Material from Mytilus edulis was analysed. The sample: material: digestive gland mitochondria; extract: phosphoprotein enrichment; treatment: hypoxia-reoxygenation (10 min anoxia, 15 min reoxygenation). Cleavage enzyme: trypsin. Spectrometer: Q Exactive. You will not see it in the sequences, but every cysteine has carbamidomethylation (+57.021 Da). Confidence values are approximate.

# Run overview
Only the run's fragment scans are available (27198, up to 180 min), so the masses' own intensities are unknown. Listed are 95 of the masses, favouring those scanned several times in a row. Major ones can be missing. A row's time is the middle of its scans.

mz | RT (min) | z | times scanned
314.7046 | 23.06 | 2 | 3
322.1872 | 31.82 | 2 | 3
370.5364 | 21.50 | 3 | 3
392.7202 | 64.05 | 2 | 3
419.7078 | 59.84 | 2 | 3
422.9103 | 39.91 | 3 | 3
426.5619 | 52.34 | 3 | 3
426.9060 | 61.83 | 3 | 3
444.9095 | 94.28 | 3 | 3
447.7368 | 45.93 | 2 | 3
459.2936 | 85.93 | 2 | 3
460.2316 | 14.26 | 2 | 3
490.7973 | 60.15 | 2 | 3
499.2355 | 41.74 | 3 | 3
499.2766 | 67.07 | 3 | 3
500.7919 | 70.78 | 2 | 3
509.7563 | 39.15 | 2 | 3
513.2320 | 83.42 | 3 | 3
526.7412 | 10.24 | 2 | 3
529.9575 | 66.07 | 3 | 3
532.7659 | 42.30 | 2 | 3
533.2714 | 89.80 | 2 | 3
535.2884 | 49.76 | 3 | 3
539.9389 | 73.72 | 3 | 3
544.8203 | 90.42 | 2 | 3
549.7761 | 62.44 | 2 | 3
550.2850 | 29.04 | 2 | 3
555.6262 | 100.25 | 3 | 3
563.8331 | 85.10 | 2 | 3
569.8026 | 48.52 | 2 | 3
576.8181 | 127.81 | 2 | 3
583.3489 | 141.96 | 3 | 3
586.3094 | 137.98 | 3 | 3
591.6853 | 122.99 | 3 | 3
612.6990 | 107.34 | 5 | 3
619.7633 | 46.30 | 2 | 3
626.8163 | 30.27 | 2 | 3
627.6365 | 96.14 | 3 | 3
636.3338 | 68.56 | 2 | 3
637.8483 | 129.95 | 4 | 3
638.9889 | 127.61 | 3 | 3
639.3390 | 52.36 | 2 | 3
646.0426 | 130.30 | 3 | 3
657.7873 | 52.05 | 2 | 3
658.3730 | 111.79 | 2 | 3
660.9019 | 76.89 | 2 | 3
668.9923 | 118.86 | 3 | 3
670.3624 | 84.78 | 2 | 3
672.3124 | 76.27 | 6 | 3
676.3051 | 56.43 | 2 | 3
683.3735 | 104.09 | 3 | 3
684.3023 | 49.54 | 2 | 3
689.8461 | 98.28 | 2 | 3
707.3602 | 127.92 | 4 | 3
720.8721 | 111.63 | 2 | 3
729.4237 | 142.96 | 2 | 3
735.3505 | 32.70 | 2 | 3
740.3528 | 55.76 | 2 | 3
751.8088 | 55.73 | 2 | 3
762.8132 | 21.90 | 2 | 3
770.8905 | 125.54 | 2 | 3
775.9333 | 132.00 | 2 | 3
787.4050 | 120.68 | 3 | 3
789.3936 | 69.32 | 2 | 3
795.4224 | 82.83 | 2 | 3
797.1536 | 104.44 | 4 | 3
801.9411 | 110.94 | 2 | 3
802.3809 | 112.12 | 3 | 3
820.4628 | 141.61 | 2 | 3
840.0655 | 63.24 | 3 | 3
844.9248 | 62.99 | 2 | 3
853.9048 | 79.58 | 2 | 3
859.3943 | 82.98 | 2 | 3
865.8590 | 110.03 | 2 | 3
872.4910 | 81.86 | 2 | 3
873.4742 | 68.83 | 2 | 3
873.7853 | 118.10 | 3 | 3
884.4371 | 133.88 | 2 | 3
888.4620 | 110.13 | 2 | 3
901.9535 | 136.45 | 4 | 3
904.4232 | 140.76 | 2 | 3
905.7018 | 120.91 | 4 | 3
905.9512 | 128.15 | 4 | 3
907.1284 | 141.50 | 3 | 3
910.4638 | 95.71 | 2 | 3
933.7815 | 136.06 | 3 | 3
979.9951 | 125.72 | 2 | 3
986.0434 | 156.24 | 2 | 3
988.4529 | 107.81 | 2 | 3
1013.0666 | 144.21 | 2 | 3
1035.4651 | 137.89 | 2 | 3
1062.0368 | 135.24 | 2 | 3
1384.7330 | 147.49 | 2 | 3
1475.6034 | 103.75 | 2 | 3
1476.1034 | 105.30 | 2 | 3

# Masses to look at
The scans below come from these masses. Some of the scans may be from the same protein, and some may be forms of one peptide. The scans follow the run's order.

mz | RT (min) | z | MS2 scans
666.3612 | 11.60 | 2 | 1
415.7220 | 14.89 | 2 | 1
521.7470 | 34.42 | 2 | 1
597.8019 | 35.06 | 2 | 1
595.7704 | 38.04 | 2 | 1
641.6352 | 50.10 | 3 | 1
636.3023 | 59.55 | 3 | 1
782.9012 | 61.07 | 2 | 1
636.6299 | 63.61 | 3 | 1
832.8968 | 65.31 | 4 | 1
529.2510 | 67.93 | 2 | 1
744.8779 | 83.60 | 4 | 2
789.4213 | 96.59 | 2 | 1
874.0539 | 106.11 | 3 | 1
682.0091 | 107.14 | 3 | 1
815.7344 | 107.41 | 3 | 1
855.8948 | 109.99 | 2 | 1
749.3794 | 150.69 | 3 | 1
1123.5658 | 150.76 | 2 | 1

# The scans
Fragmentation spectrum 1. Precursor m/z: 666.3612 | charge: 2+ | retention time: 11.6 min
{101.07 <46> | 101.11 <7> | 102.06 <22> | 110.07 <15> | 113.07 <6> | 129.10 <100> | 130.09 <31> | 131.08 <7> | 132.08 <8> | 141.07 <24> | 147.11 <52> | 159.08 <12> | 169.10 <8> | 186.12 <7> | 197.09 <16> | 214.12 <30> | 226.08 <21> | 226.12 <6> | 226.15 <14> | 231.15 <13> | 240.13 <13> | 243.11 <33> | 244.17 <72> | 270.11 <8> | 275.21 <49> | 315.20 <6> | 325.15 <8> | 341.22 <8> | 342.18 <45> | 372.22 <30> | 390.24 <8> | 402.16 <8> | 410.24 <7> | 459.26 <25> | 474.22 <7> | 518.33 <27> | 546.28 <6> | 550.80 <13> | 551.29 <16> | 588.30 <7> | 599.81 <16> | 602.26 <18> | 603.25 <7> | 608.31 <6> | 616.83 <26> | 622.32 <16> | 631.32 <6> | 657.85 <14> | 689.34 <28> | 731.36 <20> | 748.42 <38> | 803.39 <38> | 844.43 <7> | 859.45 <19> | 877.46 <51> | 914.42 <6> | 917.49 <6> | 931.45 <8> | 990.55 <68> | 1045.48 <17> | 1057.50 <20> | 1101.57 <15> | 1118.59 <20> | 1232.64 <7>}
Proposed sequence: VNQLETEKDKK
Reliability: 0.99
Protein: Tyrosine-protein phosphatase non-receptor type (MEDL_4107, A0A8S3PZ24)
Assigned peaks:
147.11: y1
275.21: y2
390.24: y3
518.33: y4
748.42: y6
877.46: y7
990.55: y8
1118.59: y9
1232.64: y10
616.83: y10²⁺
214.12: b2
342.18: b3
1057.50: b9
129.10: y1-H2O
130.09: y1-NH3
372.22: y3-H2O
859.45: y7-H2O
1101.57: y9-NH3
550.80: y9-H2O²⁺
551.29: y9-NH3²⁺
608.31: y10-NH3²⁺
197.09: b2-NH3
325.15: b3-NH3
186.12: a2
657.85: parent-NH3²⁺
243.11: internal-NQ
474.22: internal-TEKD
101.07: imm. Q
101.11: imm. K
102.06: imm. E

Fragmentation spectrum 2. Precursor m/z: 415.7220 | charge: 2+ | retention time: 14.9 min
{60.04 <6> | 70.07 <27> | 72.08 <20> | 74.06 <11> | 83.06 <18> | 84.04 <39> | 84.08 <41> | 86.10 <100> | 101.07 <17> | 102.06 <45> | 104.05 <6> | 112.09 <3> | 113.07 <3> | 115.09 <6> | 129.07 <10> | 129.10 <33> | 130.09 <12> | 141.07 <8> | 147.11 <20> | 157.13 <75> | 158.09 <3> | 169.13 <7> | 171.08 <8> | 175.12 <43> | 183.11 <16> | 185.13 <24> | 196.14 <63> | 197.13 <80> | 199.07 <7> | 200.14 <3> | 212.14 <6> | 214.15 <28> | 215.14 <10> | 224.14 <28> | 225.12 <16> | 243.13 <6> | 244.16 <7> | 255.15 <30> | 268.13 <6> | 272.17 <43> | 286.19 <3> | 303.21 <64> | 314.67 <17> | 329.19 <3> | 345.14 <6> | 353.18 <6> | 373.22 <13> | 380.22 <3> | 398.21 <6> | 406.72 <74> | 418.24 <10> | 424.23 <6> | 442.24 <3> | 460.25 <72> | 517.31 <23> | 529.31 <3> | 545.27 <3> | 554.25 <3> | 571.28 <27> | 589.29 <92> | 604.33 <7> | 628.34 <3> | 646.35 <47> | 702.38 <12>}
Proposed sequence: QLESTPR
Reliability: 0.99
Protein: Tyrosine-protein phosphatase non-receptor type (MEDL_4107, A0A8S3PZ24)
Assigned peaks:
175.12: y1
272.17: y2
373.22: y3
460.25: y4
589.29: y5
702.38: y6
158.09: y1-NH3
255.15: y2-NH3
442.24: y4-H2O
571.28: y5-H2O
224.14: b2-H2O
225.12: b2-NH3
353.18: b3-H2O
101.07: a1
214.15: a2
406.72: parent-H2O²⁺
215.14: internal-LE-CO
243.13: internal-LE
60.04: imm. S
70.07: imm. P
74.06: imm. T
84.04: imm. E-H2O
86.10: imm. L/I
102.06: imm. E
112.09: imm. R-NH3

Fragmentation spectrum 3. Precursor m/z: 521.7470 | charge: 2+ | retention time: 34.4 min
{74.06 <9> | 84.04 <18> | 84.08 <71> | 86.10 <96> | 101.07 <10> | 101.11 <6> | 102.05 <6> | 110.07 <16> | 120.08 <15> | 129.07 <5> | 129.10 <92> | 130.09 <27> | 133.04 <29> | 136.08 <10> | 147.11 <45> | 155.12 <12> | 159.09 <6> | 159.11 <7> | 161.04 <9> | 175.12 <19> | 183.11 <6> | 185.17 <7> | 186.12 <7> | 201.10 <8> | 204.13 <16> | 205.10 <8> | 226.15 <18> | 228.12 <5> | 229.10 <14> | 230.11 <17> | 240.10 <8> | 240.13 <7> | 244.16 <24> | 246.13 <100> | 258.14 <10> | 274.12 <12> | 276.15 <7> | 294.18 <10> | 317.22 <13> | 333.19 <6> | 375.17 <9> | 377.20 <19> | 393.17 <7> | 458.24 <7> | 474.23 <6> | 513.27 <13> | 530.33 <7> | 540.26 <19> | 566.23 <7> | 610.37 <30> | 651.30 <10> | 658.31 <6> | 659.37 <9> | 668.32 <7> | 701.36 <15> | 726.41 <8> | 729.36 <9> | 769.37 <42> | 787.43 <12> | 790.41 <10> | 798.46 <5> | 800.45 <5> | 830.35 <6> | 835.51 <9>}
Proposed sequence: CLTQYTEK
Reliability: 0.99
Protein: E1.1.1.40 (MEDL_27421, A0A8S3S2Q4)
Assigned peaks:
147.11: y1
276.15: y2
377.20: y3
540.26: y4
668.32: y5
769.37: y6
274.12: b2
375.17: b3
129.10: y1-H2O
130.09: y1-NH3
258.14: y2-H2O
651.30: y5-NH3
133.04: a1
246.13: a2
230.11: internal-TQ
393.17: internal-TQY
74.06: imm. T
84.04: imm. E-H2O
84.08: imm. K-NH3
86.10: imm. L/I
101.07: imm. Q
101.11: imm. K
102.05: imm. E
136.08: imm. Y

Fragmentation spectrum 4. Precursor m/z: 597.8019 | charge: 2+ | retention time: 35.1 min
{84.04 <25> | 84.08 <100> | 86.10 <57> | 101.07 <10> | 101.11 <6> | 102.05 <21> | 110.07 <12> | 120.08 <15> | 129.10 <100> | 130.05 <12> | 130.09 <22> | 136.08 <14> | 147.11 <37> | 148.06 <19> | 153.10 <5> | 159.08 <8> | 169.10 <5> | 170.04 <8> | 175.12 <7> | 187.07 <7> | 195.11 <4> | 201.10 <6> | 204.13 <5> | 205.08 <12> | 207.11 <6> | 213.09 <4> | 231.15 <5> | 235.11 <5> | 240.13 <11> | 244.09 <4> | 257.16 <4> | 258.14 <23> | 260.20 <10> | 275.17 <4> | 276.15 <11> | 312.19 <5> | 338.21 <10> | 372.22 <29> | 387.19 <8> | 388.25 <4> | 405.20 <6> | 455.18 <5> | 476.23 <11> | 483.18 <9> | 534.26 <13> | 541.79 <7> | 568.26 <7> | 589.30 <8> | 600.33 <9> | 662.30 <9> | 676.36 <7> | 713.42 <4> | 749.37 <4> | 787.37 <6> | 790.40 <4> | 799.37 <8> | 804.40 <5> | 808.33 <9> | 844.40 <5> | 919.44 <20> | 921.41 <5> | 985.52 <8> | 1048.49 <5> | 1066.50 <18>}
Proposed sequence: KFDQSLAEEK
Reliability: 0.99
Protein: MYH9s (MEDL_12485, A0A8S3QQ76)
Assigned peaks:
147.11: y1
276.15: y2
405.20: y3
476.23: y4
676.36: y6
804.40: y7
1066.50: y9
790.40: b7
919.44: b8
1048.49: b9
129.10: y1-H2O
130.09: y1-NH3
258.14: y2-H2O
387.19: y3-H2O
787.37: y7-NH3
101.11: a1
84.04: imm. E-H2O
84.08: imm. K-NH3
86.10: imm. L/I
101.07: imm. Q
102.05: imm. E
120.08: imm. F

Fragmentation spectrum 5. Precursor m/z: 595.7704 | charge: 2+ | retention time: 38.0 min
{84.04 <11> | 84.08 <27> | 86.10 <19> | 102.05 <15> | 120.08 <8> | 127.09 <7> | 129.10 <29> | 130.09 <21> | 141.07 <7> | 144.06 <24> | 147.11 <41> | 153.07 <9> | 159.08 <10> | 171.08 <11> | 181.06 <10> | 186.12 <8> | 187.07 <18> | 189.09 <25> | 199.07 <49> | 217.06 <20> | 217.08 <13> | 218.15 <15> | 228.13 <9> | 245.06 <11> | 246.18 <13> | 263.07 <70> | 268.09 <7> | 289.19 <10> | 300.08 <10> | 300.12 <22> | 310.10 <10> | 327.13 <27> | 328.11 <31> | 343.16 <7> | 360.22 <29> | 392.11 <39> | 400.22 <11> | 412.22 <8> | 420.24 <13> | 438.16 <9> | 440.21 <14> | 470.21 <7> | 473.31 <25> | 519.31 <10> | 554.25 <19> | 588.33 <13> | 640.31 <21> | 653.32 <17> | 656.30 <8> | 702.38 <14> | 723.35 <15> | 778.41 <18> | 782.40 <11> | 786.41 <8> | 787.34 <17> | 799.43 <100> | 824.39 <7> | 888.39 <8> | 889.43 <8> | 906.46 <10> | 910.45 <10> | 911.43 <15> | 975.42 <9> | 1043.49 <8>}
Proposed sequence: M[Oxidation]DEPNDINVK
Reliability: 0.99
Protein: Uncharacterized protein (MEDL_41114, A0A8S3TCP7)
Assigned peaks:
147.11: y1
246.18: y2
360.22: y3
473.31: y4
588.33: y5
702.38: y6
799.43: y7
400.22: y7²⁺
1043.49: y9
263.07: b2
392.11: b3
129.10: y1-H2O
130.09: y1-NH3
782.40: y7-NH3
199.07: b2-CH4SO
245.06: b2-H2O
328.11: b3-CH4SO
327.13: internal-PND
440.21: internal-PNDI
554.25: internal-PNDIN
653.32: internal-PNDINV
84.04: imm. E-H2O
84.08: imm. K-NH3
86.10: imm. L/I
102.05: imm. E
Probable co-eluting peptide: DTSTM[Oxidation]GYMAAK (2+, m/z 596.25): b2 217.08, y2 218.15, y3 289.19, y6 640.31, y7 787.34, y8 888.39

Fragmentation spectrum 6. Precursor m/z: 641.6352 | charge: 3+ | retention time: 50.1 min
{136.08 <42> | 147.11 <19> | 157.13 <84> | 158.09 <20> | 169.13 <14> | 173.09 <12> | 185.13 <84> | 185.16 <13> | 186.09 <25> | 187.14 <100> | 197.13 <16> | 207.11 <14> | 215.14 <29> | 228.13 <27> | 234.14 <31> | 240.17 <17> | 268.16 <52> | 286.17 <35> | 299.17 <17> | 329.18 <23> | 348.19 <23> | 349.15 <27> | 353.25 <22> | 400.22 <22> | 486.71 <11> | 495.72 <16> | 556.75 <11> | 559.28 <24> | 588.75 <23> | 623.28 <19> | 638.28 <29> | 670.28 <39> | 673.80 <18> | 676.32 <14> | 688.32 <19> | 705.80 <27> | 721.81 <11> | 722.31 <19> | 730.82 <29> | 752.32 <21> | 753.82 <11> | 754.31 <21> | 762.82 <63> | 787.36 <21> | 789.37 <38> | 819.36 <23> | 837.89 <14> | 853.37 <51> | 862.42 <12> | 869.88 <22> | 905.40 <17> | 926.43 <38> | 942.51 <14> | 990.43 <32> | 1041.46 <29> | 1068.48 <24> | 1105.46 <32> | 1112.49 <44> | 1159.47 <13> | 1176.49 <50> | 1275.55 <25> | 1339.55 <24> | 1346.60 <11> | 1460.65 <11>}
Proposed sequence: LATLNAYADHTEM[Oxidation]QNSK
Reliability: 0.99
Protein: Uncharacterized protein (MEDL_41114, A0A8S3TCP7)
Assigned peaks:
147.11: y1
234.14: y2
348.19: y3
623.28: y5
752.32: y6
853.37: y7
990.43: y8
495.72: y8²⁺
1105.46: y9
1176.49: y10
588.75: y10²⁺
1339.55: y11
670.28: y11²⁺
705.80: y12²⁺
762.82: y13²⁺
819.36: y14²⁺
869.88: y15²⁺
905.40: y16²⁺
185.13: b2
286.17: b3
559.28: y5-CH4SO
688.32: y6-CH4SO
789.37: y7-CH4SO
926.43: y8-CH4SO
486.71: y8-H2O²⁺
1041.46: y9-CH4SO
1112.49: y10-CH4SO
1159.47: y10-NH3
556.75: y10-CH4SO²⁺
1275.55: y11-CH4SO
638.28: y11-CH4SO²⁺
1346.60: y12-CH4SO
673.80: y12-CH4SO²⁺
730.82: y13-CH4SO²⁺
753.82: y13-H2O²⁺
754.31: y13-NH3²⁺
787.36: y14-CH4SO²⁺
837.89: y15-CH4SO²⁺
268.16: b3-H2O
157.13: a2
158.09: internal-NA-CO
173.09: internal-AT
186.09: internal-NA
187.14: internal-TL-CO
197.13: internal-TL-H2O
215.14: internal-TL
228.13: internal-LN
299.17: internal-LNA
329.18: internal-TLN
349.15: internal-NAY
400.22: internal-ATLN
136.08: imm. Y

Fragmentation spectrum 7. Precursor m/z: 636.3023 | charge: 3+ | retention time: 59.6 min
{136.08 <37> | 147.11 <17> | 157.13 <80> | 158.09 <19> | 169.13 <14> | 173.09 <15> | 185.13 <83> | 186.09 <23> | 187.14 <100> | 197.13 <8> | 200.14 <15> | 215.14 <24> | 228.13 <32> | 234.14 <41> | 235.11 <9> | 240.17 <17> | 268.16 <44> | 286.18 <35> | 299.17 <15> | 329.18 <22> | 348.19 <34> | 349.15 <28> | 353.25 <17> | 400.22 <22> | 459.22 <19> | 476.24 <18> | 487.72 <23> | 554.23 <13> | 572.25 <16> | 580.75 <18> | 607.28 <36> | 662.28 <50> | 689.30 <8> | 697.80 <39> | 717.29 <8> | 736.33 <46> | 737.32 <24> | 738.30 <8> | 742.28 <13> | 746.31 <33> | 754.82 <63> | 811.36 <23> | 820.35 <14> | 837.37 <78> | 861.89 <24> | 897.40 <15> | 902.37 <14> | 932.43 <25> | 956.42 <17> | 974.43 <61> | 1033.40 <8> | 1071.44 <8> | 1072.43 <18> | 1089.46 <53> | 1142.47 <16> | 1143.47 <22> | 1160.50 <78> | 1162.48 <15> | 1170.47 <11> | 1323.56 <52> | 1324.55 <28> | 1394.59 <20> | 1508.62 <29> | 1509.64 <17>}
Compared with scan 6, this peptide measures about 16.00 Da lighter. Recurring here: scan 6's b2, b3, y1, y2 and y3. Shifted by that mass, divided by the ion's charge: that scan's y5 to 607.28, y6 to 736.33, y7 to 837.37, y8 to 974.43, y8²⁺ to 487.72.
Proposed sequence: LATLNAYADHTEMQNSK
Reliability: 0.99
Protein: Uncharacterized protein (MEDL_41114, A0A8S3TCP7)
Assigned peaks:
147.11: y1
234.14: y2
348.19: y3
476.24: y4
607.28: y5
736.33: y6
837.37: y7
974.43: y8
487.72: y8²⁺
1089.46: y9
1160.50: y10
580.75: y10²⁺
1323.56: y11
662.28: y11²⁺
1394.59: y12
697.80: y12²⁺
754.82: y13²⁺
811.36: y14²⁺
861.89: y15²⁺
185.13: b2
286.18: b3
459.22: y4-NH3
820.35: y7-NH3
956.42: y8-H2O
1071.44: y9-H2O
1072.43: y9-NH3
1142.47: y10-H2O
1143.47: y10-NH3
746.31: y13-NH3²⁺
268.16: b3-H2O
157.13: a2
158.09: internal-NA-CO
173.09: internal-AT
186.09: internal-NA
187.14: internal-TL-CO
197.13: internal-TL-H2O
200.14: internal-LN-CO
215.14: internal-TL
228.13: internal-LN
235.11: internal-AY
299.17: internal-LNA
329.18: internal-TLN
349.15: internal-NAY
400.22: internal-ATLN
136.08: imm. Y

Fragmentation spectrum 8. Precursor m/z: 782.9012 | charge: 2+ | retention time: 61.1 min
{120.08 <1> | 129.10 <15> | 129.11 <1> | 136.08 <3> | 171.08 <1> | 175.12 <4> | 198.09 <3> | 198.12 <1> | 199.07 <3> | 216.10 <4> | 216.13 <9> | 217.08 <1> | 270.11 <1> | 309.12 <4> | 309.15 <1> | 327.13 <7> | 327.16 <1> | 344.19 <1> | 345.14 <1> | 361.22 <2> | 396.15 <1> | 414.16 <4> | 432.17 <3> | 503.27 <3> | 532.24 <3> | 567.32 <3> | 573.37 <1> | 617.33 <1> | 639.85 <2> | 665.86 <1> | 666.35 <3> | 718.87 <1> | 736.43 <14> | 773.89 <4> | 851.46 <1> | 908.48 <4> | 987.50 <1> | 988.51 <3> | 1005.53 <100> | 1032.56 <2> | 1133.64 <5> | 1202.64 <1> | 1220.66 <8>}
Proposed sequence: ESQSKPGDYVLSVR
Reliability: 0.99
Protein: Tyrosine-protein phosphatase non-receptor type (MEDL_4107, A0A8S3PZ24)
Assigned peaks:
175.12: y1
361.22: y3
573.37: y5
736.43: y6
851.46: y7
908.48: y8
1005.53: y9
503.27: y9²⁺
1133.64: y10
567.32: y10²⁺
1220.66: y11
217.08: b2
345.14: b3
432.17: b4
344.19: y3-NH3
988.51: y9-NH3
1202.64: y11-H2O
665.86: y12-H2O²⁺
666.35: y12-NH3²⁺
199.07: b2-H2O
327.13: b3-H2O
414.16: b4-H2O
773.89: parent-H2O²⁺
198.09: internal-SQ-H2O
198.12: internal-SK-H2O
216.10: internal-SQ
216.13: internal-SK
270.11: internal-PGD
532.24: internal-PGDYV
136.08: imm. Y

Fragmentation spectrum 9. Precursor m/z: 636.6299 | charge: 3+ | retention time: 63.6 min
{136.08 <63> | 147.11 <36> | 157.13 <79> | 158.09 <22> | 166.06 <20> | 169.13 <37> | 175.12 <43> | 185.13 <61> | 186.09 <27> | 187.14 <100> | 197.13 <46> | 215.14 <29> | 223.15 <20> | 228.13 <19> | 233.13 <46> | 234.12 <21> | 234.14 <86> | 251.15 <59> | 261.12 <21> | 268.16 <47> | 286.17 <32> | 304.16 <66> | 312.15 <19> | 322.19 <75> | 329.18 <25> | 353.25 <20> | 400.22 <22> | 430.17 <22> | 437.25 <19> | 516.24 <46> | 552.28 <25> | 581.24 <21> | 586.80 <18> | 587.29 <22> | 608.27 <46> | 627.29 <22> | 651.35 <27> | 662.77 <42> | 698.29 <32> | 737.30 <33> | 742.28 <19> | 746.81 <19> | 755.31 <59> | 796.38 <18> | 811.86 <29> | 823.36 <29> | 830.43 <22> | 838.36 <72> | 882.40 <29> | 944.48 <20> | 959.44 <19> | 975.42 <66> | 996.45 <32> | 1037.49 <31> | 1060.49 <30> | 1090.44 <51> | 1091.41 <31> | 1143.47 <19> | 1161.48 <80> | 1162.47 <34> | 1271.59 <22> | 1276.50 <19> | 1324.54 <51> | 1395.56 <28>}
Against scan 7, this peptide measures about 0.98 Da heavier. Recurring here: that scan's b2, b3, y1 and y2. Shifted by that mass: that scan's y5 to 608.27, y6 to 737.30, y7 to 838.36, y8 to 975.42, y9 to 1090.44.
Proposed sequence: LATLNAYADHTEMQN[Deamidated]SK
Reliability: 0.85
Not ruled out: LATLNAYADHTEMQ[Deamidated]NSK [0.15]
Protein: Uncharacterized protein (MEDL_41114, A0A8S3TCP7)
Assigned peaks (best match):
147.11: y1
234.14: y2
608.27: y5
737.30: y6
838.36: y7
975.42: y8
1090.44: y9
1161.48: y10
581.24: y10²⁺
1324.54: y11
662.77: y11²⁺
1395.56: y12
698.29: y12²⁺
755.31: y13²⁺
811.86: y14²⁺
185.13: b2
286.17: b3
1143.47: y10-H2O
746.81: y13-NH3²⁺
268.16: b3-H2O
157.13: a2
158.09: internal-NA-CO
186.09: internal-NA
187.14: internal-TL-CO
197.13: internal-TL-H2O
215.14: internal-TL
228.13: internal-LN
329.18: internal-TLN
400.22: internal-ATLN
136.08: imm. Y

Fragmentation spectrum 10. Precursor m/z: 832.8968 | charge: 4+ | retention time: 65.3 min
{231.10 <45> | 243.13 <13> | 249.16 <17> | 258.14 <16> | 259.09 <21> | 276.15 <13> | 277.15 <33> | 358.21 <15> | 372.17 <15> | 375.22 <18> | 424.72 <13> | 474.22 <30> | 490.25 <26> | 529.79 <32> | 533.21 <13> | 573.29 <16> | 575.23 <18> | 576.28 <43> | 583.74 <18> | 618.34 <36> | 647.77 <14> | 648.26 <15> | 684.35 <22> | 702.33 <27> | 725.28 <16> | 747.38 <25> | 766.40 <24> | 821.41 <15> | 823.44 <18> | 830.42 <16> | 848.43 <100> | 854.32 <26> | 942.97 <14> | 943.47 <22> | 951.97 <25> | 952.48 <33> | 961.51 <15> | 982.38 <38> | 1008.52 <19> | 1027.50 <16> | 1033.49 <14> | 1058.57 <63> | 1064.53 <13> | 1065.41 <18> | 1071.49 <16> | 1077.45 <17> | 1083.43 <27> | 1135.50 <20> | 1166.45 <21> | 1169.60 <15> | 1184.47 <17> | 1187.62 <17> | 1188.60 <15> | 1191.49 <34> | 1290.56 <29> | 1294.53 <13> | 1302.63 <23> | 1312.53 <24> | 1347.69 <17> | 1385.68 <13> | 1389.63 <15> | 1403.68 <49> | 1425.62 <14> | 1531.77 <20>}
Proposed sequence: TEENNHEQTTQIEEIKTDEPITEKDVEK at M+1
Reliability: 0.99
Protein: Uncharacterized protein (MEDL_41114, A0A8S3TCP7)
Assigned peaks:
276.15: y2
375.22: y3
490.25: y4
618.34: y5
747.38: y6
848.43: y7
424.72: y7²⁺
961.51: y8
1058.57: y9
529.79: y9²⁺
1187.62: y10
1302.63: y11
1403.68: y12
1531.77: y13
766.40: y13²⁺
951.97: y16²⁺
1008.52: y17²⁺
231.10: b2
725.28: b6
854.32: b7
982.38: b8
1083.43: b9
1184.47: b10
1312.53: b11
1425.62: b12
1135.50: b19²⁺
258.14: y2-H2O
830.42: y7-H2O
1169.60: y10-H2O
1385.68: y12-H2O
942.97: y16-H2O²⁺
943.47: y16-NH3²⁺
1065.41: b9-H2O
533.21: b9-H2O²⁺
1166.45: b10-H2O
583.74: b10-H2O²⁺
1294.53: b11-H2O
647.77: b11-H2O²⁺
648.26: b11-NH3²⁺
243.13: internal-IE
259.09: internal-EE
372.17: internal-IEE
474.22: internal-KTDE
952.48: y16²⁺ isotope

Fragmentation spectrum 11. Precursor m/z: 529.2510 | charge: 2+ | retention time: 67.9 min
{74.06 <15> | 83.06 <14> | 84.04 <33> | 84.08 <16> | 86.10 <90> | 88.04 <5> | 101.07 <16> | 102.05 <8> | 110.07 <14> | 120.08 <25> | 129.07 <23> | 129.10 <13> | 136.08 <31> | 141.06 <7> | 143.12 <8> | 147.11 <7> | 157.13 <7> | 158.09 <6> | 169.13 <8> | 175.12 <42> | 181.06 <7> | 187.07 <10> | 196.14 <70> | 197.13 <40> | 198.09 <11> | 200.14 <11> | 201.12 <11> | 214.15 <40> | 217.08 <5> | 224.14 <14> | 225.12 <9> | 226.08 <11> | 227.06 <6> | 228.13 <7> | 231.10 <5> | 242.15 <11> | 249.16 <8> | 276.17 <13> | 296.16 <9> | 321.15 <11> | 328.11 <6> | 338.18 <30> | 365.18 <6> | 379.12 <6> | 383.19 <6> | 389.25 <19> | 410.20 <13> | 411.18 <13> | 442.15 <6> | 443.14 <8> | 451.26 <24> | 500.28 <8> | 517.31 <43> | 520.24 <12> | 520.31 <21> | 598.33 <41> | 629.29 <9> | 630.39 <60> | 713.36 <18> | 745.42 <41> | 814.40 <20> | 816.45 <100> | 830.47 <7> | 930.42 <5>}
Proposed sequence: QDTDFIYR
Reliability: 0.99
Protein: Tyrosine-protein phosphatase non-receptor type (MEDL_4107, A0A8S3PZ24)
Assigned peaks:
175.12: y1
338.18: y2
451.26: y3
598.33: y4
713.36: y5
814.40: y6
158.09: y1-NH3
321.15: y2-NH3
226.08: b2-H2O
227.06: b2-NH3
328.11: b3-NH3
442.15: b4-H2O
443.14: b4-NH3
101.07: a1
520.24: parent-H2O²⁺
74.06: imm. T
84.04: imm. Q-NH3
86.10: imm. L/I
88.04: imm. D
120.08: imm. F
136.08: imm. Y
Probable co-eluting peptide: QIADIQLTR (2+, m/z 529.30): b2 242.15, y2 276.17, y3 389.25, y4 517.31, y5 630.39, y6 745.42, y7 816.45

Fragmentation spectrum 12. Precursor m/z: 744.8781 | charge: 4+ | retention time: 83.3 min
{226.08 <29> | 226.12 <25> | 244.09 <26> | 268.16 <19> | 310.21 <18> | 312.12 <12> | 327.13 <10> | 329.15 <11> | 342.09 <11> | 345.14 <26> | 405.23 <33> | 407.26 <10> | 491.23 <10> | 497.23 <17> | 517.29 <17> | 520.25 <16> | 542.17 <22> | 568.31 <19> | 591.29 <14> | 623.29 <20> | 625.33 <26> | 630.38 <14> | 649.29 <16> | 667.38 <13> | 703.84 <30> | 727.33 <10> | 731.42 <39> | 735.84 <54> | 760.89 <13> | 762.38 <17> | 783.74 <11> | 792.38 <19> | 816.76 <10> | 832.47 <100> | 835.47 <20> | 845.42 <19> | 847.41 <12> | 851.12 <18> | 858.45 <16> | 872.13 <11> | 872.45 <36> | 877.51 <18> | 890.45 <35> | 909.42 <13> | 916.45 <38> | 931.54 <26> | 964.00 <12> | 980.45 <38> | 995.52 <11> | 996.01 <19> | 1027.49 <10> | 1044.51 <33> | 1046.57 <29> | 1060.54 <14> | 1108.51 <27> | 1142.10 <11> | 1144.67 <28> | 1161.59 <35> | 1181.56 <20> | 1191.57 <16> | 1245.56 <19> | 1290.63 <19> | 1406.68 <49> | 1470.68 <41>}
Proposed sequence: unassigned

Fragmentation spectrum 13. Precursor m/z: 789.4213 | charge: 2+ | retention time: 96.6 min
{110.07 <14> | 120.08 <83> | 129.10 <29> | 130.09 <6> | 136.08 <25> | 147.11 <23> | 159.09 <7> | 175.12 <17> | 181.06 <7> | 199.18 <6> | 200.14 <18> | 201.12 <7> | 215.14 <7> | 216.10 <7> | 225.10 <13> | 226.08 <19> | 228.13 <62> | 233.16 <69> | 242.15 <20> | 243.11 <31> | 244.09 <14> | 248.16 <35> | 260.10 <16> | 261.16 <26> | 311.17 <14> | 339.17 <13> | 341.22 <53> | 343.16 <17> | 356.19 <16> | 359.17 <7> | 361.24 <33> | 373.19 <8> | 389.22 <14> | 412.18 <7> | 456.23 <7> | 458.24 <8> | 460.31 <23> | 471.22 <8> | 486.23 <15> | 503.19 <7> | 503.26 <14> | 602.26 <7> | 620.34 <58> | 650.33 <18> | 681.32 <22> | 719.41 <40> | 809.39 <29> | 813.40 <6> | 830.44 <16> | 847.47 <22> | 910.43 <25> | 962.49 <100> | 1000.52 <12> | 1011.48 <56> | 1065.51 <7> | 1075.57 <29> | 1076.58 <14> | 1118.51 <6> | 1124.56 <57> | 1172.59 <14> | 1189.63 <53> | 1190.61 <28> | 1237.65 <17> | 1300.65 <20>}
Proposed sequence: FLQNIDQVCVLTK
Reliability: 0.99
Protein: Uncharacterized protein (MEDL_34138, A0A8S3SII0)
Assigned peaks:
147.11: y1
248.16: y2
361.24: y3
460.31: y4
620.34: y5
719.41: y6
847.47: y7
962.49: y8
1075.57: y9
1189.63: y10
261.16: b2
389.22: b3
503.26: b4
129.10: y1-H2O
130.09: y1-NH3
830.44: y7-NH3
1172.59: y10-NH3
1300.65: y11-NH3
650.33: y11-H2O²⁺
486.23: b4-NH3
233.16: a2
200.14: internal-NI-CO
215.14: internal-LT
216.10: internal-DQ-CO
228.13: internal-NI
242.15: internal-LQ
243.11: internal-QN
244.09: internal-DQ
260.10: internal-VC
343.16: internal-NID
356.19: internal-LQN
359.17: internal-VCV
373.19: internal-CVL
471.22: internal-QNID
503.19: internal-DQVC
120.08: imm. F

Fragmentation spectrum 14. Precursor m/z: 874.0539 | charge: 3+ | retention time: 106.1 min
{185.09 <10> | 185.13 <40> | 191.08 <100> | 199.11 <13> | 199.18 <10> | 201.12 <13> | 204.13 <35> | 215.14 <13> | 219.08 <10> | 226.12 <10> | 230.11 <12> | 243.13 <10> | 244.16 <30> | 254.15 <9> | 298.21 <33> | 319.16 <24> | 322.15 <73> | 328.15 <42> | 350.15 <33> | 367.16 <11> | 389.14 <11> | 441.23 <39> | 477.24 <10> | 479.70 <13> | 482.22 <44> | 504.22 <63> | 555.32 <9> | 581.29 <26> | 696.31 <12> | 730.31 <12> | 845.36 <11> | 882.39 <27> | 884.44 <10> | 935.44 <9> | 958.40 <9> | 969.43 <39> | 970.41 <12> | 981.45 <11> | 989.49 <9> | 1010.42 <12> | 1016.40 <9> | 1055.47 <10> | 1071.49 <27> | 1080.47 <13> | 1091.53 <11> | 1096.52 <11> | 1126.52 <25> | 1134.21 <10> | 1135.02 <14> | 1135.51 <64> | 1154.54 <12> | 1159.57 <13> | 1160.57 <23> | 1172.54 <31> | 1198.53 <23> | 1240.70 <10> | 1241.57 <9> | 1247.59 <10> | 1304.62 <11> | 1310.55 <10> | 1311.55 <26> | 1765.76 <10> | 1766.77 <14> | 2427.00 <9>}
Proposed sequence: YWPGPDHPENN[Deamidated]LTQSWDVYDGK at M+1
Reliability: 0.50
Not ruled out: YWPGPDHPEN[Deamidated]NLTQSWDVYDGK at M+1 [0.40]
Protein: Tyrosine-protein phosphatase non-receptor type (MEDL_4107, A0A8S3PZ24)
Assigned peaks (best match):
204.13: y2
319.16: y3
482.22: y4
581.29: y5
696.31: y6
882.39: y7
969.43: y8
1198.53: y10
1766.77: y15
1135.51: y20²⁺
350.15: b2
504.22: b4
1080.47: y9-NH3
322.15: a2
367.16: internal-PGPD
389.14: internal-SWD

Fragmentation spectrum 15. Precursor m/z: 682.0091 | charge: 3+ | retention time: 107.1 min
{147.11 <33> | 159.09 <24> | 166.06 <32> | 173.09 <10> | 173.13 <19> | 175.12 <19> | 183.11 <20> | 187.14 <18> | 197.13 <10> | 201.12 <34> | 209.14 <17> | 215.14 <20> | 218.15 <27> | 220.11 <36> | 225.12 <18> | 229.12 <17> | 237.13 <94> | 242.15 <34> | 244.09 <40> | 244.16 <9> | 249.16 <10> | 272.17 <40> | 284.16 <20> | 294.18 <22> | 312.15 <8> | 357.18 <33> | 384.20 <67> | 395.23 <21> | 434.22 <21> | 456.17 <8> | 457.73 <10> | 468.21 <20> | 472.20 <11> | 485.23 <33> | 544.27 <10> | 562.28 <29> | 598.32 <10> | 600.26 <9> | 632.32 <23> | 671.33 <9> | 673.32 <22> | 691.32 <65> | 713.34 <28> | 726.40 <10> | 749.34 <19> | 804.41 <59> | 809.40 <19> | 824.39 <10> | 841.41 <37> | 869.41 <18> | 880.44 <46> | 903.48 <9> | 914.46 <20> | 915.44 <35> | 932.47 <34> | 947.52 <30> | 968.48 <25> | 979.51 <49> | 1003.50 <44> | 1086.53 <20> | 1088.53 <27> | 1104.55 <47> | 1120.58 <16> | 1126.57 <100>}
Proposed sequence: LQNELDQVTAQLEQTDAK
Reliability: 0.99
Protein: MYH9s (MEDL_12485, A0A8S3QQ76)
Assigned peaks:
147.11: y1
218.15: y2
434.22: y4
562.28: y5
691.32: y6
804.41: y7
932.47: y8
1003.50: y9
1104.55: y10
242.15: b2
485.23: b4
598.32: b5
713.34: b6
841.41: b7
201.12: y2-NH3
544.27: y5-H2O
673.32: y6-H2O
914.46: y8-H2O
915.44: y8-NH3
457.73: y8-H2O²⁺
1086.53: y10-H2O
225.12: b2-NH3
468.21: b4-NH3
173.09: internal-TA
229.12: internal-LD
244.09: internal-NE
357.18: internal-NEL
472.20: internal-NELD

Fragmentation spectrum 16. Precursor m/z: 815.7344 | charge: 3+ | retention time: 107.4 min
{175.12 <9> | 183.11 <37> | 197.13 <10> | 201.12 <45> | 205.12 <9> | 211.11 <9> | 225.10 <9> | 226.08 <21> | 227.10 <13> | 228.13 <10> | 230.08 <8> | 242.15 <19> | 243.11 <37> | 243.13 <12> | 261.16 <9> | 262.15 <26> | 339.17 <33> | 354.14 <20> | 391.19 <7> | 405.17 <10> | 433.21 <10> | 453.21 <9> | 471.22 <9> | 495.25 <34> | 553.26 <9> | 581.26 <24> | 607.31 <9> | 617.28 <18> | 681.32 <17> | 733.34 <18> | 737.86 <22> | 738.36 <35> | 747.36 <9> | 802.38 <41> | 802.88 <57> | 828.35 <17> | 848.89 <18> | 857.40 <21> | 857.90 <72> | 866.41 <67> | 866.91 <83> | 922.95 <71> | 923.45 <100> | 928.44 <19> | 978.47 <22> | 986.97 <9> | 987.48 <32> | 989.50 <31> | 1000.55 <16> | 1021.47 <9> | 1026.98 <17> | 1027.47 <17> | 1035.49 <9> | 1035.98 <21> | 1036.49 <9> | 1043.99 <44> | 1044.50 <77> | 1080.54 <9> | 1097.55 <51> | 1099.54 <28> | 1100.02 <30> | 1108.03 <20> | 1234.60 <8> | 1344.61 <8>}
Proposed sequence: EVQNQIQELQEDLEAERESR at M+2
Reliability: 0.99
Protein: MYH9s (MEDL_12485, A0A8S3QQ76)
Assigned peaks:
175.12: y1
262.15: y2
391.19: y3
747.36: y6
989.50: y8
495.25: y8²⁺
617.28: y10²⁺
681.32: y11²⁺
737.86: y12²⁺
802.38: y13²⁺
866.41: y14²⁺
922.95: y15²⁺
986.97: y16²⁺
1043.99: y17²⁺
1108.03: y18²⁺
471.22: b4
1026.98: b17²⁺
1344.61: y11-NH3
857.40: y14-H2O²⁺
857.90: y14-NH3²⁺
978.47: y16-NH3²⁺
1035.49: y17-NH3²⁺
1099.54: y18-NH3²⁺
211.11: b2-H2O
339.17: b3-H2O
453.21: b4-H2O
581.26: b5-H2O
201.12: a2
228.13: internal-VQ
242.15: internal-QI
243.11: internal-QN
243.13: internal-EL
738.36: y12²⁺ isotope
802.88: y13²⁺ isotope
866.91: y14²⁺ isotope
923.45: y15²⁺ isotope
987.48: y16²⁺ isotope
1044.50: y17²⁺ isotope

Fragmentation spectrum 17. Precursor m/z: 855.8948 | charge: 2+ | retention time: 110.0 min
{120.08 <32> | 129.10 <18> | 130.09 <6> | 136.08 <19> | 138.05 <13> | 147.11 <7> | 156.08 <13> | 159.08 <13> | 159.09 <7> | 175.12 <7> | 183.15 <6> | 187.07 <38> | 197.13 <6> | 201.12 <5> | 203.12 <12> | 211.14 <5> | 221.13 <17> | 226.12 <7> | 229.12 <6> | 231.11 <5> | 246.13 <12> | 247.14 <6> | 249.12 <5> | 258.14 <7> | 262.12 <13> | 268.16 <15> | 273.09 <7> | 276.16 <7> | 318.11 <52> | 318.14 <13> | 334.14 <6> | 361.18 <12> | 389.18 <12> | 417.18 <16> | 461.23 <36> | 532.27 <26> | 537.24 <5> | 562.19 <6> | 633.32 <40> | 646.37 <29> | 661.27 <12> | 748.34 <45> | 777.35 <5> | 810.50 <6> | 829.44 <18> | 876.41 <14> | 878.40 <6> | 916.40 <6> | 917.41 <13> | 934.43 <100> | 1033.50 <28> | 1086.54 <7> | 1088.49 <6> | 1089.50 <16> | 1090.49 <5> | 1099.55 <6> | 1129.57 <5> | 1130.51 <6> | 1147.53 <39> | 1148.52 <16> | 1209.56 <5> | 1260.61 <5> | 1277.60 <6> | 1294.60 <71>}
Proposed sequence: GEMVFNVWDTAGQEK
Reliability: 0.99
Protein: GTP-binding nuclear protein (MEDL_1330, A0A8S3PQ10)
Assigned peaks:
147.11: y1
276.16: y2
461.23: y4
532.27: y5
633.32: y6
748.34: y7
934.43: y8
1033.50: y9
1147.53: y10
1294.60: y11
187.07: b2
318.11: b3
417.18: b4
777.35: b7
129.10: y1-H2O
130.09: y1-NH3
258.14: y2-H2O
917.41: y8-NH3
1130.51: y10-NH3
661.27: b6-NH3
159.08: a2
389.18: a4
203.12: internal-MV-CO
231.11: internal-MV
247.14: internal-VF
262.12: internal-FN
361.18: internal-VFN
120.08: imm. F
159.09: imm. W

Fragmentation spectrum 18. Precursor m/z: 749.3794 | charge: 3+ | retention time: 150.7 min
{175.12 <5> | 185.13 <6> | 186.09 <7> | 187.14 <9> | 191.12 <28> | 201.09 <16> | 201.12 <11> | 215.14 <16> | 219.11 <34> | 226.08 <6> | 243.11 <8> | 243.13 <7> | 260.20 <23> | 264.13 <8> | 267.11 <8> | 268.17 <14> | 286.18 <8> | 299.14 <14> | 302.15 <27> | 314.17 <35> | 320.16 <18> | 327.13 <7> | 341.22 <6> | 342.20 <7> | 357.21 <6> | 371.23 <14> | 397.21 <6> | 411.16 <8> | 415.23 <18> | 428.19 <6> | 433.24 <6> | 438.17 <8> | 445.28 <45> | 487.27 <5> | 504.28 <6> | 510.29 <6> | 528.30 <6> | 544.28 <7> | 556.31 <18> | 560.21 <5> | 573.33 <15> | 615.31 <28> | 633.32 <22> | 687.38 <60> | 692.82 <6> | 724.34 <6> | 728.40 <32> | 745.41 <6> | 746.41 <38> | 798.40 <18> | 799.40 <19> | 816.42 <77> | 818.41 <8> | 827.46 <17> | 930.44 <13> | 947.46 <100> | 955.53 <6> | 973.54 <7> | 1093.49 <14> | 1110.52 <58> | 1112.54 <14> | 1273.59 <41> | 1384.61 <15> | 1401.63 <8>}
Proposed sequence: FATLAELVQYYMENQGQLK
Reliability: 0.99
Protein: Tyrosine-protein phosphatase non-receptor type (MEDL_4107, A0A8S3PZ24)
Assigned peaks:
260.20: y2
445.28: y4
573.33: y5
687.38: y6
816.42: y7
947.46: y8
1110.52: y9
1273.59: y10
1401.63: y11
219.11: b2
320.16: b3
433.24: b4
504.28: b5
633.32: b6
746.41: b7
973.54: b9
371.23: y3-NH3
556.31: y5-NH3
798.40: y7-H2O
799.40: y7-NH3
930.44: y8-NH3
1093.49: y9-NH3
1384.61: y11-NH3
692.82: y11-NH3²⁺
302.15: b3-H2O
415.23: b4-H2O
615.31: b6-H2O
728.40: b7-H2O
827.46: b8-H2O
955.53: b9-H2O
191.12: a2
185.13: internal-LA
186.09: internal-QG
187.14: internal-TL-CO
201.09: internal-AE
215.14: internal-TL
243.11: internal-NQ
243.13: internal-EL
268.17: internal-ATL-H2O
286.18: internal-ATL
299.14: internal-YY-CO
314.17: internal-LAE
327.13: internal-YY
341.22: internal-LVQ
342.20: internal-ELV
357.21: internal-ATLA
428.19: internal-NQGQ

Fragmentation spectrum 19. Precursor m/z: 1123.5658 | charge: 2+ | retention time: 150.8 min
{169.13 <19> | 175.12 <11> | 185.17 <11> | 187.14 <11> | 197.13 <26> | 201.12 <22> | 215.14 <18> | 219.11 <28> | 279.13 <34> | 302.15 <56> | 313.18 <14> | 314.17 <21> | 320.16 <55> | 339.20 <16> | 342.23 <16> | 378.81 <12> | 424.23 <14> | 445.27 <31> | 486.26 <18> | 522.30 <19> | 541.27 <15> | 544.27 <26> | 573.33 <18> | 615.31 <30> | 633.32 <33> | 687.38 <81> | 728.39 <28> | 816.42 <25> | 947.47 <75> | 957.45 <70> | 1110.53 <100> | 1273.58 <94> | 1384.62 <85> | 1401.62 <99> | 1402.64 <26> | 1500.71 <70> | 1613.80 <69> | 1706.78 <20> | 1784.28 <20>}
The same neutral mass as scan 18, in a different charge state and at about the same time. Shared peaks include scan 18's b6, y4, y5, y6, y7, y8, y9 and y10.
Proposed sequence: FATLAELVQYYMENQGQLK
Reliability: 0.99
Protein: Tyrosine-protein phosphatase non-receptor type (MEDL_4107, A0A8S3PZ24)
Assigned peaks:
445.27: y4
573.33: y5
687.38: y6
816.42: y7
947.47: y8
1110.53: y9
1273.58: y10
1500.71: y12
1613.80: y13
219.11: b2
320.16: b3
633.32: b6
1384.62: y11-NH3
302.15: b3-H2O
486.26: b5-H2O
615.31: b6-H2O
728.39: b7-H2O
187.14: internal-TL-CO
197.13: internal-TL-H2O
215.14: internal-TL
314.17: internal-LAE

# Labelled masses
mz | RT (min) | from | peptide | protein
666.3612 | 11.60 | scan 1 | VNQLETEKDKK | Tyrosine-protein phosphatase non-receptor type (A0A8S3PZ24)
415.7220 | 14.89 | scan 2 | QLESTPR | Tyrosine-protein phosphatase non-receptor type (A0A8S3PZ24)
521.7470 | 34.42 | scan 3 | CLTQYTEK | E1.1.1.40 (A0A8S3S2Q4)
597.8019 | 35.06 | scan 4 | KFDQSLAEEK | MYH9s (A0A8S3QQ76)
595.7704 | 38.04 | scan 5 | M[Oxidation]DEPNDINVK | Uncharacterized protein (A0A8S3TCP7)
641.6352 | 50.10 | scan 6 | LATLNAYADHTEM[Oxidation]QNSK | Uncharacterized protein (A0A8S3TCP7)
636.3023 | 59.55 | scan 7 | LATLNAYADHTEMQNSK | Uncharacterized protein (A0A8S3TCP7)
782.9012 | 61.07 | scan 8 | ESQSKPGDYVLSVR | Tyrosine-protein phosphatase non-receptor type (A0A8S3PZ24)
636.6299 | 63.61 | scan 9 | LATLNAYADHTEMQN[Deamidated]SK (site uncertain) | Uncharacterized protein (A0A8S3TCP7)
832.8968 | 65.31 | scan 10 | TEENNHEQTTQIEEIKTDEPITEKDVEK at M+1 | Uncharacterized protein (A0A8S3TCP7)
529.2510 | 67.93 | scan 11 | QDTDFIYR | Tyrosine-protein phosphatase non-receptor type (A0A8S3PZ24)
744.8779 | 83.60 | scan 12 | unknown | -
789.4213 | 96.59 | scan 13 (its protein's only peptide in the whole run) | FLQNIDQVCVLTK | Uncharacterized protein (A0A8S3SII0) (rests on one peptide)
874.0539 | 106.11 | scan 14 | YWPGPDHPENN[Deamidated]LTQSWDVYDGK at M+1 (uncertain) | Tyrosine-protein phosphatase non-receptor type (A0A8S3PZ24)
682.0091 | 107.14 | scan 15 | LQNELDQVTAQLEQTDAK | MYH9s (A0A8S3QQ76)
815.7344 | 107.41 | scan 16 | EVQNQIQELQEDLEAERESR at M+2 | MYH9s (A0A8S3QQ76)
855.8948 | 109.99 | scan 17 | GEMVFNVWDTAGQEK | GTP-binding nuclear protein (A0A8S3PQ10)
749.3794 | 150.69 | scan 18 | FATLAELVQYYMENQGQLK | Tyrosine-protein phosphatase non-receptor type (A0A8S3PZ24)
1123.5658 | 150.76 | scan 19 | FATLAELVQYYMENQGQLK | Tyrosine-protein phosphatase non-receptor type (A0A8S3PZ24)

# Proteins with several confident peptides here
- Scans 1, 2, 8, 11, 14, 18 and 19: 6 peptides of Tyrosine-protein phosphatase non-receptor type (MEDL_4107, A0A8S3PZ24). These scans cover residues 93-111, 161-174, 244-254, 418-439, 449-456 and 469-475 of its 660 residues.
- Scans 4, 15 and 16: 3 peptides of MYH9s (MEDL_12485, A0A8S3QQ76). These scans cover residues 1129-1148, 1299-1316 and 1466-1475 of its 1944 residues.
- Scans 5, 6, 7, 9 and 10: 3 peptides of Uncharacterized protein (MEDL_41114, A0A8S3TCP7). These scans cover residues 24-61 and 279-295 of its 303 residues.